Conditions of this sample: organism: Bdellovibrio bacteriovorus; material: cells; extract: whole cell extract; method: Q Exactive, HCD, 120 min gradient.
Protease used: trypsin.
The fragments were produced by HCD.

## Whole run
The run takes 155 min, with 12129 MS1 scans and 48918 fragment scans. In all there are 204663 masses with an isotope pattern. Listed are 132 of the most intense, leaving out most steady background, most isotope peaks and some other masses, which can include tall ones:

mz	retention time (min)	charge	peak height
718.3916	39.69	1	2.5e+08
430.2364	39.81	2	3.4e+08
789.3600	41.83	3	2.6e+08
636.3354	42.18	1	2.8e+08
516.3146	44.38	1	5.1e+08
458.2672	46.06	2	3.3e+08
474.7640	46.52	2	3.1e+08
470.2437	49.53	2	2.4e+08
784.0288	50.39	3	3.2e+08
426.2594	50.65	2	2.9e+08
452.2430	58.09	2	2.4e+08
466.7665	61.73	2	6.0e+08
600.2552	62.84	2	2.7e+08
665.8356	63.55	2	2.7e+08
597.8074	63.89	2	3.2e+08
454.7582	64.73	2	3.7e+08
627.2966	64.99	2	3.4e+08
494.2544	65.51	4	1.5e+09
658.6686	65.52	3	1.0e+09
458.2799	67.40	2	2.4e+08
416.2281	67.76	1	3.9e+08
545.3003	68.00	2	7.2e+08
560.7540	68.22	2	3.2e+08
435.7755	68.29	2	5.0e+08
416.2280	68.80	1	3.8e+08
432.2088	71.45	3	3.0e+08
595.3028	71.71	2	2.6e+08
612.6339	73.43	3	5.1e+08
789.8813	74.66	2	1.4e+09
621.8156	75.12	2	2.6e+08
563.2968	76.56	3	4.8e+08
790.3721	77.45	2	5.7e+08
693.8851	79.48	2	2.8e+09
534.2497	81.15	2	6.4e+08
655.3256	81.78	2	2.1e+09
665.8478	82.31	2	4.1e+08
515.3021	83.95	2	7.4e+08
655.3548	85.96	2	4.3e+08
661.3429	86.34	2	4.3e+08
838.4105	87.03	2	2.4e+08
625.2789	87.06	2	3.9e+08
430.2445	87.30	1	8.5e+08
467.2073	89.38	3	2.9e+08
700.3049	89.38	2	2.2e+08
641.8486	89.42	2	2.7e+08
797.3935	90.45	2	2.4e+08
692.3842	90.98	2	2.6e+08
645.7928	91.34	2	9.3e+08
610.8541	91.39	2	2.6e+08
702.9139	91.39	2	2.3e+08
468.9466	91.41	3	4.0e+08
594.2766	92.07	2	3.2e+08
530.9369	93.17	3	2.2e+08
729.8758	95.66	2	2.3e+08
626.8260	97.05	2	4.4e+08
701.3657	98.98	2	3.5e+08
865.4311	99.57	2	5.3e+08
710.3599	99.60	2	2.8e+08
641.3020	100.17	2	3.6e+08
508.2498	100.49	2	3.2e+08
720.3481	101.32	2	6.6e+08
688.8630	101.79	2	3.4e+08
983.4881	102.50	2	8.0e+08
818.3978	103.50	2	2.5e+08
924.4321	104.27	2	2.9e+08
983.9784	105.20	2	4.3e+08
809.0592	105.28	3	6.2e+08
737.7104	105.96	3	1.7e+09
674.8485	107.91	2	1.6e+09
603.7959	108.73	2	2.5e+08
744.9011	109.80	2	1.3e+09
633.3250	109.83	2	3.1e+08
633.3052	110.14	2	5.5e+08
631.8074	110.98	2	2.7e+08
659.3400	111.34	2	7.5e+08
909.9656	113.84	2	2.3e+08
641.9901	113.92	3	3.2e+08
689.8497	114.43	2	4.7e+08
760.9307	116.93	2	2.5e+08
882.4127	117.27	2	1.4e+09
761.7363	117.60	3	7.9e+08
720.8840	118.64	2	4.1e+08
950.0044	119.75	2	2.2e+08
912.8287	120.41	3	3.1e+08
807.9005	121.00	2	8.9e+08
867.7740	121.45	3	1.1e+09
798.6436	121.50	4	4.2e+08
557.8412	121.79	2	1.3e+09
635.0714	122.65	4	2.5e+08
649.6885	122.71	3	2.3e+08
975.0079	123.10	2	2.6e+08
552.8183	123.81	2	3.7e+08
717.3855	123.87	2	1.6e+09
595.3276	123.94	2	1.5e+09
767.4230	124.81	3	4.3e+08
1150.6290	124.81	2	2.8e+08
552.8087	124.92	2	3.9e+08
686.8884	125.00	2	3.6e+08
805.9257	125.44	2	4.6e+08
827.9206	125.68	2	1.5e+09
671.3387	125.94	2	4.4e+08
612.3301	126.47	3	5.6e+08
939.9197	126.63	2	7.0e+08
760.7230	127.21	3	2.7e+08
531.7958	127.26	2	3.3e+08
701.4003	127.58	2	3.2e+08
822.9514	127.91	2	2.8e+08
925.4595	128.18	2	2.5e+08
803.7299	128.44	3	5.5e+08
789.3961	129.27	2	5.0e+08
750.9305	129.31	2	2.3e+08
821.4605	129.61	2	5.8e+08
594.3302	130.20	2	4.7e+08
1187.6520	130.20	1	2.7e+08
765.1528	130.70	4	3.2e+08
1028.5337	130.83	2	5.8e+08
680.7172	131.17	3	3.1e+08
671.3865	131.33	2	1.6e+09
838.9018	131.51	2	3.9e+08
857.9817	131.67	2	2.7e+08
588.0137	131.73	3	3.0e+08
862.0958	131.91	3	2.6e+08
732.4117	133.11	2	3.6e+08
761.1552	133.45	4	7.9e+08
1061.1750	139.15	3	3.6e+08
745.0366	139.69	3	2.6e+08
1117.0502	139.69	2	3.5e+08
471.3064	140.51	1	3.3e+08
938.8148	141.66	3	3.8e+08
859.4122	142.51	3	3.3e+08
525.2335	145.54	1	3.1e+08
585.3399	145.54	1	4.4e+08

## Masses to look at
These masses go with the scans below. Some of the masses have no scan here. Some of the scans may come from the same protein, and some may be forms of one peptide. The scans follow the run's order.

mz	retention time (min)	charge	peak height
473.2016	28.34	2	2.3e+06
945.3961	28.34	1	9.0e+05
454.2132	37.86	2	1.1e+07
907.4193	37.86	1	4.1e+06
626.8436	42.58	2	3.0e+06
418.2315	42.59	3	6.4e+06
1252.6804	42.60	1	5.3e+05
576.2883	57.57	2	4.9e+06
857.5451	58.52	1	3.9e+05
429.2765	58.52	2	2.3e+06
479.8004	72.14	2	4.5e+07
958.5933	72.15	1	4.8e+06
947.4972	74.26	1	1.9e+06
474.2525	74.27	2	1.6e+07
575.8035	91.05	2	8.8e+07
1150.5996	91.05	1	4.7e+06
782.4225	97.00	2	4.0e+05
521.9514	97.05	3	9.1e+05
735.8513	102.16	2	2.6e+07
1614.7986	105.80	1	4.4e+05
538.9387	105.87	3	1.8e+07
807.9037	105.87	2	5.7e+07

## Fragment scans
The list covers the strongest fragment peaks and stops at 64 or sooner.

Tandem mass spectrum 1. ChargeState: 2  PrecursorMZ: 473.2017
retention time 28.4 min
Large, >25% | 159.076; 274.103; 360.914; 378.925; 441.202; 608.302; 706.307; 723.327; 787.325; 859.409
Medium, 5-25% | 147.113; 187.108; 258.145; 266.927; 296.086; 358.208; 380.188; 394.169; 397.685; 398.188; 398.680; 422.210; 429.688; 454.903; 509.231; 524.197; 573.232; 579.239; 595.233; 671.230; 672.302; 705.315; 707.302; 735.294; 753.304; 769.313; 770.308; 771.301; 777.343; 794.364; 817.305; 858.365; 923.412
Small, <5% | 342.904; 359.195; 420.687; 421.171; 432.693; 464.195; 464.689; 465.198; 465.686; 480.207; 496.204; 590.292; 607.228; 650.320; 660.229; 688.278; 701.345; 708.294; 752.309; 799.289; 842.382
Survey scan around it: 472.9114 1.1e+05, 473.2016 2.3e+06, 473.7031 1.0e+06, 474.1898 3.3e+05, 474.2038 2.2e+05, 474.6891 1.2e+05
Rank 1: SADVEM[+15.9949]QK with a sodium ion in place of a proton (+21.982 Da); the site is not settled (confidence 0.90)
Annotated peaks:
  723.327 y6-CH4SO
  441.202 p-CH4SO^2
  159.076 b2
  787.325 y6
  274.103 b3
  608.302 y5-CH4SO
  429.688 y7^2
  147.113 y1
  509.231 y4-CH4SO
  735.294 b7-CH4SO
  771.301 a7
  672.302 y5
  524.197 b5
  573.232 y4
  770.308 y6-NH3
  794.364 y7-CH4SO
  397.685 y7-CH4SO^2
  769.313 y6-H2O
  258.145 y2-NH3
  858.365 y7
  394.169 y6^2
  422.210 y3
  671.230 b6
  358.208 y3-CH4SO
  464.195 p-H2O^2
  799.289 b7
  464.689 p-NH3^2
  420.687 y7-H2O^2
  496.204 a5
  421.171 y7-NH3^2

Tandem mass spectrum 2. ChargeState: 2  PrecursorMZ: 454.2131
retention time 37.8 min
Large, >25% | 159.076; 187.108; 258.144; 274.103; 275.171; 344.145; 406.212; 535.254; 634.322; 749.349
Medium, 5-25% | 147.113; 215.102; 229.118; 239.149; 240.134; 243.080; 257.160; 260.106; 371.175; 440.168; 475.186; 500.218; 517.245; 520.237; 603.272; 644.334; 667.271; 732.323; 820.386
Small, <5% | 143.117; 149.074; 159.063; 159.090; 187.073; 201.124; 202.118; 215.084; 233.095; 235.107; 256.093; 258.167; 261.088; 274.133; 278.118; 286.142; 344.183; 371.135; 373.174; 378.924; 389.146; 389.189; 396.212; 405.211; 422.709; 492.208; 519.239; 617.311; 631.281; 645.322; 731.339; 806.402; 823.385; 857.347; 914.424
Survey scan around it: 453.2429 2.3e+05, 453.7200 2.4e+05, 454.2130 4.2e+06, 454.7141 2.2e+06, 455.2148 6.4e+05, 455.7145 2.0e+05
Against scan 1, the neutral mass is about 37.98 Da lighter. Shared peaks include scan 1's b2, b3 and y1. Moved by the same mass: scan 1's y4 to 535.254, y5 to 634.322, y6 to 749.349, y7 to 820.386.
Rank 1: SADVEMQK (confidence 0.99)
Annotated peaks:
  749.349 y6
  159.076 b2
  535.254 y4
  274.103 b3
  344.145 int(DVE)
  406.212 y3
  634.322 y5
  258.144 y2-NH3
  187.108 int(DV-CO)
  275.171 y2
  215.102 int(DV)
  517.245 y4-H2O
  257.160 y2-H2O
  260.106 int(MQ)
  820.386 y7
  475.186 int(DVEM)
  147.113 y1
  732.323 y6-NH3
  229.118 int(VE)
  243.080 int(EM-H2O)
  187.073 int(AD)
  389.146 int(EMQ)
  371.135 int(EMQ-H2O)
  233.095 int(EM-CO)
  731.339 y6-H2O
  373.174 b4
  256.093 b3-H2O
  286.142 int(ADV)
  389.189 y3-NH3
  201.124 int(VE-CO)
  261.088 int(EM)

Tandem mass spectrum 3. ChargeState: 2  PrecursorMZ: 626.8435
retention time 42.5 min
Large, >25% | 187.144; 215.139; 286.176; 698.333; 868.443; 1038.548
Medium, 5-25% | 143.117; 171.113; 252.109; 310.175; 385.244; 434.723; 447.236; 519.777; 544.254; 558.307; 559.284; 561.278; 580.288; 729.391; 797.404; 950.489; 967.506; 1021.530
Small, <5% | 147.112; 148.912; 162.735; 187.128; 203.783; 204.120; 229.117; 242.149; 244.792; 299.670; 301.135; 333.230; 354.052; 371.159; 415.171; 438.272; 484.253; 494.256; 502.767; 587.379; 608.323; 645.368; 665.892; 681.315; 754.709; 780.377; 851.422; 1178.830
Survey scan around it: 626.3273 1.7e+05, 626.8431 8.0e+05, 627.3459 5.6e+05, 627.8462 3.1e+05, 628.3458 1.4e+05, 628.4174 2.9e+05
Rank 1: TLAVAVHNHYK (confidence 0.99)
Annotated peaks:
  187.144 a2
  215.139 b2
  286.176 b3
  868.443 y7
  1038.548 y9
  698.333 y5
  967.506 y8
  797.404 y6
  310.175 y2
  561.278 y4
  519.777 y9^2
  143.117 int(AV-CO)
  252.109 int(HN)
  544.254 y4-NH3
  447.236 y3
  171.113 int(AV)
  950.489 y8-NH3
  1021.530 y9-NH3
  434.723 y7^2
  385.244 b4
  780.377 y6-NH3
  851.422 y7-NH3
  681.315 y5-NH3
  147.112 y1
  415.171 int(NHY)
  438.272 b5-H2O
  242.149 int(AVA)
  484.253 y8^2

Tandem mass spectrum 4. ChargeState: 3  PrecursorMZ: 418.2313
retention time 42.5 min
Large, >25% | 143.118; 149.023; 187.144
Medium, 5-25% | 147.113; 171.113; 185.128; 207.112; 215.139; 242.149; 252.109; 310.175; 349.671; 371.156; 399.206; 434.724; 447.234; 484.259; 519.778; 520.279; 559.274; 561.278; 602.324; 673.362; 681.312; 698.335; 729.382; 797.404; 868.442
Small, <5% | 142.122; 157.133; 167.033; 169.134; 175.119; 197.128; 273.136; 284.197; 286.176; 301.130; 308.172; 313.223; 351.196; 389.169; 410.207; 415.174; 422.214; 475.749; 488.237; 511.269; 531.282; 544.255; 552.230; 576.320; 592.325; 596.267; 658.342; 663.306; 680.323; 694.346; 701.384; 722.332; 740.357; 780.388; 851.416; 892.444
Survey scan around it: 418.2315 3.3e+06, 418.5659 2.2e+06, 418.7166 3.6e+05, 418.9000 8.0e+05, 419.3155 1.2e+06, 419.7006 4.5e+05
Same neutral mass as scan 3, at another charge and at about the same time. The peaks in common include scan 3's y3, y4, y5, y6, y7, y7^2, y8^2 and y9^2.
Rank 1: TLAVAVHNHYK (confidence 0.99)
Annotated peaks:
  187.144 a2
  143.118 int(AV-CO)
  868.442 y7
  171.113 int(AV)
  698.335 y5
  242.149 int(AVA)
  434.724 y7^2
  215.139 b2
  520.279 y9^2 iso1
  519.778 y9^2
  561.278 y4
  349.671 y5^2
  447.234 y3
  797.404 y6
  484.259 y8^2
  252.109 int(HN)
  310.175 y2
  147.113 y1
  399.206 y6^2
  681.312 y5-NH3
  185.128 int(LA)
  851.416 y7-NH3
  552.230 int(HNHY)
  422.214 int(AVHN)
  197.128 b2-H2O
  301.130 int(HY)
  544.255 y4-NH3
  415.174 int(NHY)
  157.133 int(LA-CO)
  389.169 int(HNH)
  308.172 int(AVH)
  286.176 b3
  488.237 int(VHNH)
  284.197 int(LAV)
  475.749 y8-NH3^2
  576.320 y10^2
  273.136 int(HY-CO)

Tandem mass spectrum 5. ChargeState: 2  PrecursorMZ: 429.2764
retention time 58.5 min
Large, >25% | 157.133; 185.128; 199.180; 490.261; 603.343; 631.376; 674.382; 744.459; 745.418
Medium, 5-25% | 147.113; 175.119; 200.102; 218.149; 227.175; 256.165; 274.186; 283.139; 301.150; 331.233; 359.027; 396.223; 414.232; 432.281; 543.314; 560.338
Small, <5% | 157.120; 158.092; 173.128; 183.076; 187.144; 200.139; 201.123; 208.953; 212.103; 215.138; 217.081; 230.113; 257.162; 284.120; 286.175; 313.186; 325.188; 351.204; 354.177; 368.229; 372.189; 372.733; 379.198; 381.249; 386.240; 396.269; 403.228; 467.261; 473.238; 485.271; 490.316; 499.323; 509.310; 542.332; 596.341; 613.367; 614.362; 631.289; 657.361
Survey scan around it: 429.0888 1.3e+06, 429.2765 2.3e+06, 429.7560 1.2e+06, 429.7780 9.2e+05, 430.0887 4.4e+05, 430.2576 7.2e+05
Rank 1: LLAQTIAK (confidence 0.99)
Annotated peaks:
  631.376 y6
  199.180 a2
  744.459 y7
  301.150 int(AQT)
  432.281 y4
  227.175 b2
  283.139 int(AQT-H2O)
  218.149 y2
  331.233 y3
  560.338 y5
  147.113 y1
  414.232 int(LAQT)
  543.314 y5-NH3
  509.310 b5-H2O
  613.367 y6-H2O
  200.139 y2-H2O
  542.332 y5-H2O
  201.123 y2-NH3
  372.733 y7^2
  313.186 int(LAQ)
  286.175 int(TIA)

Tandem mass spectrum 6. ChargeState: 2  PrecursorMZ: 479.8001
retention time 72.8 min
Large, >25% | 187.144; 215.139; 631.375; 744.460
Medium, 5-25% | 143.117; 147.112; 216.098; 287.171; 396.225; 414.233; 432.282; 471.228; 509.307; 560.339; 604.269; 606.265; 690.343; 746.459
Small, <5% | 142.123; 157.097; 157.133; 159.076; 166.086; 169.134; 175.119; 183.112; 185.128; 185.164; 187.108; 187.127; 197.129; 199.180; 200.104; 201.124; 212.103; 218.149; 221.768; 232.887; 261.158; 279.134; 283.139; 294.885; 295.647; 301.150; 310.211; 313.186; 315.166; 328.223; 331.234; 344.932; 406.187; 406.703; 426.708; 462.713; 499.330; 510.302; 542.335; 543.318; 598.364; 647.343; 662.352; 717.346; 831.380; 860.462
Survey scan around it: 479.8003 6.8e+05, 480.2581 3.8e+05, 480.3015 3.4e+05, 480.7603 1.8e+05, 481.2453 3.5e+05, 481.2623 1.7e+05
Compared with scan 5, the neutral mass is about 101.05 Da heavier. Recurring here: scan 5's y1, y2, y3, y4, y5, y6 and y7. Shifted by that mass: that scan's b2 to 328.223 (b3 here).
Rank 1: TLLAQTIAK (confidence 0.99)
Annotated peaks:
  187.144 a2
  744.460 y7
  631.375 y6
  215.139 b2
  432.282 y4
  560.339 y5
  414.233 int(LAQT)
  509.307 b5-H2O
  147.112 y1
  283.139 int(AQT-H2O)
  185.128 int(LA)
  218.149 y2
  543.318 y5-NH3
  331.234 y3
  313.186 int(LAQ)
  201.124 y2-NH3
  328.223 b3
  310.211 b3-H2O
  542.335 y5-H2O
  197.129 b2-H2O
  200.104 int(AQ)
  157.133 int(LA-CO)
  301.150 int(AQT)

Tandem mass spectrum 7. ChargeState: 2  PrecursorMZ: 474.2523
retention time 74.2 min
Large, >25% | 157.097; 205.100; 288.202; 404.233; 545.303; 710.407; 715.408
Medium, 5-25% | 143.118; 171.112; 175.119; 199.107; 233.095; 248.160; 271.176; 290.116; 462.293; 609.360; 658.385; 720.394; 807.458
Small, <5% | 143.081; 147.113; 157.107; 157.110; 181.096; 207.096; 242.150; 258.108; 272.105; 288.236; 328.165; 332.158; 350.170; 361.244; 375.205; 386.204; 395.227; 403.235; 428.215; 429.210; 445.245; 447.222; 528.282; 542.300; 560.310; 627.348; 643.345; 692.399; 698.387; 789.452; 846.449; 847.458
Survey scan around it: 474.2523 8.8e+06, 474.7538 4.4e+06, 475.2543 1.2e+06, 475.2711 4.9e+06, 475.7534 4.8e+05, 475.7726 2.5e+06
Rank 1: TMGIAADIR (confidence 0.99)
Annotated peaks:
  715.408 y7
  288.202 y2
  205.100 a2
  545.303 y5
  290.116 b3
  233.095 b2
  175.119 y1
  171.112 int(GI)
  658.385 y6
  271.176 y2-NH3
  143.118 int(GI-CO)
  143.081 int(AA)
  698.387 y7-NH3
  258.108 int(AAD)
  242.150 int(GIA)
  272.105 b3-H2O
  846.449 y8
  386.204 y3-NH3
  157.107 y1-H2O
  528.282 y5-NH3

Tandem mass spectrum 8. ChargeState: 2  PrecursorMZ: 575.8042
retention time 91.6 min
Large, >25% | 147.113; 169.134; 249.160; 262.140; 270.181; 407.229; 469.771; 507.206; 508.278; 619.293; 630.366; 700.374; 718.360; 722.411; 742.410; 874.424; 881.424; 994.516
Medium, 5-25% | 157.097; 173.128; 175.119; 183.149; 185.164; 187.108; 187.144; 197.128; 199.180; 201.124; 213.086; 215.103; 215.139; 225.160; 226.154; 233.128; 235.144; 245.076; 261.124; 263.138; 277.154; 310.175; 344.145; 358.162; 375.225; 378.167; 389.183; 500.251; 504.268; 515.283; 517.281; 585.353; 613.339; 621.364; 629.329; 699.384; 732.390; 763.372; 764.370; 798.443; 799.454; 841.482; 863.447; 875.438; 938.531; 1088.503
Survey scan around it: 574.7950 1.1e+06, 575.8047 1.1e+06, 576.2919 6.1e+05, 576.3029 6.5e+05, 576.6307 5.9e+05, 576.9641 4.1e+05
Rank 1: GVIYVDEIDK (confidence 0.99)
Annotated peaks:
  881.424 y7
  718.360 y6
  619.293 y5
  147.113 y1
  262.140 y2
  994.516 y8
  270.181 b3
  507.206 int(YVDE)
  504.268 y4
  375.225 y3
  157.097 b2
  358.162 int(DEI)
  344.145 int(VDE)
  378.167 int(YVD)
  629.329 b6-H2O
Apparently also in the isolation window: KPYQLEDMTITPYK (3+), giving b2 226.154, y2 310.175, y3 407.229, y4 508.278, y5 621.364, y6 722.411

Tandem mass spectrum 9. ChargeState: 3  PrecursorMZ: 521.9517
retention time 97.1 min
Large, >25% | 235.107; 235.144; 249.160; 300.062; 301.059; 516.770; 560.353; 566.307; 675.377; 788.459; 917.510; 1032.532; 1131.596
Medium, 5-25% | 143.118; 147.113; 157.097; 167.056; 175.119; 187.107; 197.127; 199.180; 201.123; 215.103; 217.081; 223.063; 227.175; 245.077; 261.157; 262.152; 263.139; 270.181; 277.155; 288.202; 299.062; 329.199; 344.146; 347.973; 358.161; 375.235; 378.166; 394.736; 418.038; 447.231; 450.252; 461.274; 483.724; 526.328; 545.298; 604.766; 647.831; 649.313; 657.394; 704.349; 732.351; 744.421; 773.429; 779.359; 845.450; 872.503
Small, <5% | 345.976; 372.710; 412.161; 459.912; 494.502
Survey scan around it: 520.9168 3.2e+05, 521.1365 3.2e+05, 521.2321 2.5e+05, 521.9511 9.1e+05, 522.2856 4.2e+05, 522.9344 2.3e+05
Against scan 8, this peptide measures about 413.24 Da heavier. Shared peaks include scan 8's b2 and b3. Moved by the same mass: scan 8's y1 to 560.353 (y4 here), y2 to 675.377 (y5 here), y3 to 788.459 (y6 here), y4 to 917.510 (y7 here), y5 to 1032.532 (y8 here).
Rank 1: GVIYVDEIDK[+57.0215]ISR (confidence 0.90)
Annotated peaks:
  1032.532 y8
  675.377 y5
  235.144 int(YV-CO)
  249.160 int(IY-CO)
  566.307 y9^2
  560.353 y4
  516.770 y8^2
  788.459 y6
  1131.596 y9
  917.510 y7
  647.831 y10^2
  277.155 int(IY)
  157.097 b2
  263.139 int(YV)
  175.119 y1
  375.235 y3
  245.077 int(DE)
  344.146 int(VDE)
  201.123 int(IS)
  262.152 y2
  217.081 int(DE-CO)
  450.252 y7-H2O^2
  378.166 int(YVD)
  187.107 int(VD-CO)
  215.103 int(VD)
  394.736 y6^2
  270.181 b3
  358.161 int(DEI)

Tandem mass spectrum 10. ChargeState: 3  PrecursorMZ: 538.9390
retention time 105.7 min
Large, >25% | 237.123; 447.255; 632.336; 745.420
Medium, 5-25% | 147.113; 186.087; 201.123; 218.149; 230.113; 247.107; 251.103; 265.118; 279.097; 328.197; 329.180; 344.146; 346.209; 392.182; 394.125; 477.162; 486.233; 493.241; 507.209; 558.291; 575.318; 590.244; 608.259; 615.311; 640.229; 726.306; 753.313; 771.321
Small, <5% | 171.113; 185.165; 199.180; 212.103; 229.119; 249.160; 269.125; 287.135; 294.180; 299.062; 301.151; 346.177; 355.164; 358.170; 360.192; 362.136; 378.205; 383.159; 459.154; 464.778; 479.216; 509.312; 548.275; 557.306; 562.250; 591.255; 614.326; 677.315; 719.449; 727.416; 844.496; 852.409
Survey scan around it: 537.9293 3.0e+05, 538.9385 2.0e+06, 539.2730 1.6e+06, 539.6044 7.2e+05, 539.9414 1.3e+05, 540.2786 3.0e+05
Rank 1: TYLDDYVIGQTQAK (confidence 0.99)
Annotated peaks:
  632.336 y6
  745.420 y7
  237.123 a2
  447.255 y4
  265.118 b2
  344.146 int(LDD)
  608.259 b5
  507.209 int(YLDD)
  590.244 b5-H2O
  771.321 b6
  394.125 int(DDY)
  186.087 int(GQ)
  147.113 y1
  575.318 y5
  558.291 y5-NH3
  346.209 y3
  329.180 y3-NH3
  615.311 y6-NH3
  279.097 int(DY)
  218.149 y2
  230.113 int(QT)
  753.313 b6-H2O
  392.182 int(YLD)
  251.103 int(DY-CO)
  201.123 y2-NH3
  247.107 b2-H2O
  328.197 y3-H2O
  378.205 b3
  614.326 y6-H2O
  301.151 int(TQA)
  360.192 b3-H2O
  287.135 int(GQT)
  229.119 int(LD)
  269.125 int(GQT-H2O)
  171.113 int(IG)
  212.103 int(QT-H2O)
  844.496 y8
  727.416 y7-H2O
  557.306 y5-H2O
  358.170 int(QTQ)

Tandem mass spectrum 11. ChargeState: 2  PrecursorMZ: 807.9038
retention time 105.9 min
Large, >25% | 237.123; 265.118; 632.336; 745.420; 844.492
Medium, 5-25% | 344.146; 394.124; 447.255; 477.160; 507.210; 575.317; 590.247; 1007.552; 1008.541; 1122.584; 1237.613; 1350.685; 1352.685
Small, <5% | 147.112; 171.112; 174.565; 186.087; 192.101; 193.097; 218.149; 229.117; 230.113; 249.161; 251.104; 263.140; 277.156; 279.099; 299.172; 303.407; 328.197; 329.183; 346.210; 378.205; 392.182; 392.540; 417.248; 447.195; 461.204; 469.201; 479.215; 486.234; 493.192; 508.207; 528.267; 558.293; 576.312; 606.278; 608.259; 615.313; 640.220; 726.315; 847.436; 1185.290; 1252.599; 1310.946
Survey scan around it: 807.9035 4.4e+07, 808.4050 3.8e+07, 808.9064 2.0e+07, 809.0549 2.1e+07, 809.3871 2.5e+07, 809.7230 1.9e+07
Same neutral mass as scan 10, at another charge and at about the same time. The peaks in common include that scan's y1, y2, y3, y4, y5, y6, y7 and y8.
Rank 1: TYLDDYVIGQTQAK (confidence 0.99)
Annotated peaks:
  237.123 a2
  632.336 y6
  745.420 y7
  265.118 b2
  844.492 y8
  1237.613 y11
  447.255 y4
  1350.685 y12
  1007.552 y9
  1122.584 y10
  344.146 int(LDD)
  394.124 int(DDY)
  507.210 int(YLDD)
  575.317 y5
  590.247 b5-H2O
  329.183 y3-NH3
  230.113 int(QT)
  615.313 y6-NH3
  608.259 b5
  378.205 b3
  279.099 int(DY)
  346.210 y3
  392.182 int(YLD)
  493.192 int(DDYV)
  249.161 int(YL-CO)
  218.149 y2
  277.156 int(YL)
  251.104 int(DY-CO)
  328.197 y3-H2O
  263.140 int(YV)
  186.087 int(GQ)
  558.293 y5-NH3
  299.172 int(IGQ)
  171.112 int(IG)
  229.117 int(LD)
  147.112 y1

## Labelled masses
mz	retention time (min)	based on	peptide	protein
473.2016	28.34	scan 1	SADVEM[+15.9949]QK with a sodium ion in place of a proton (+21.982 Da); the site is not settled	clpX
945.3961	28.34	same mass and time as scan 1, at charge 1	SADVEM[+15.9949]QK plus a sodium ion in place of a proton (+21.982 Da), site not determined	clpX
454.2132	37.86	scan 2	SADVEMQK	clpX
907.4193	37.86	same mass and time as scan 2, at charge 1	SADVEMQK	clpX
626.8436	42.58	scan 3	TLAVAVHNHYK	clpX
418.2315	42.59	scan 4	TLAVAVHNHYK	clpX
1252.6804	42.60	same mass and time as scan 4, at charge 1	TLAVAVHNHYK	clpX
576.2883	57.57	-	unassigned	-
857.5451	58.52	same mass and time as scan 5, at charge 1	LLAQTIAK	clpX
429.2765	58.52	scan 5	LLAQTIAK	clpX
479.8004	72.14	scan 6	TLLAQTIAK	clpX
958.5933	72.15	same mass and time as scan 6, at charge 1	TLLAQTIAK	clpX
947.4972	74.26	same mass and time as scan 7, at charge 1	TMGIAADIR	clpX
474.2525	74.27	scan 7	TMGIAADIR	clpX
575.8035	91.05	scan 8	GVIYVDEIDK	clpX
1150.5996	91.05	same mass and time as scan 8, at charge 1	GVIYVDEIDK	clpX
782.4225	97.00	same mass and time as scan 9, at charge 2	GVIYVDEIDK[+57.0215]ISR	clpX
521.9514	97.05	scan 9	GVIYVDEIDK[+57.0215]ISR	clpX
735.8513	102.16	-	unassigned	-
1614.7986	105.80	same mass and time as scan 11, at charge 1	TYLDDYVIGQTQAK	clpX
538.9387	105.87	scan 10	TYLDDYVIGQTQAK	clpX
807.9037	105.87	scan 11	TYLDDYVIGQTQAK	clpX

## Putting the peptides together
- Scans 1, 2, 3, 4, 5, 6, 7, 8, 9, 10 and 11: 8 peptides of ATP-dependent Clp protease ATP-binding subunit ClpX (clpX, Q6MH12). These scans cover residues 69-82, 84-94, 105-112, 126-134, 179-191 and 266-274 of its 431 residues.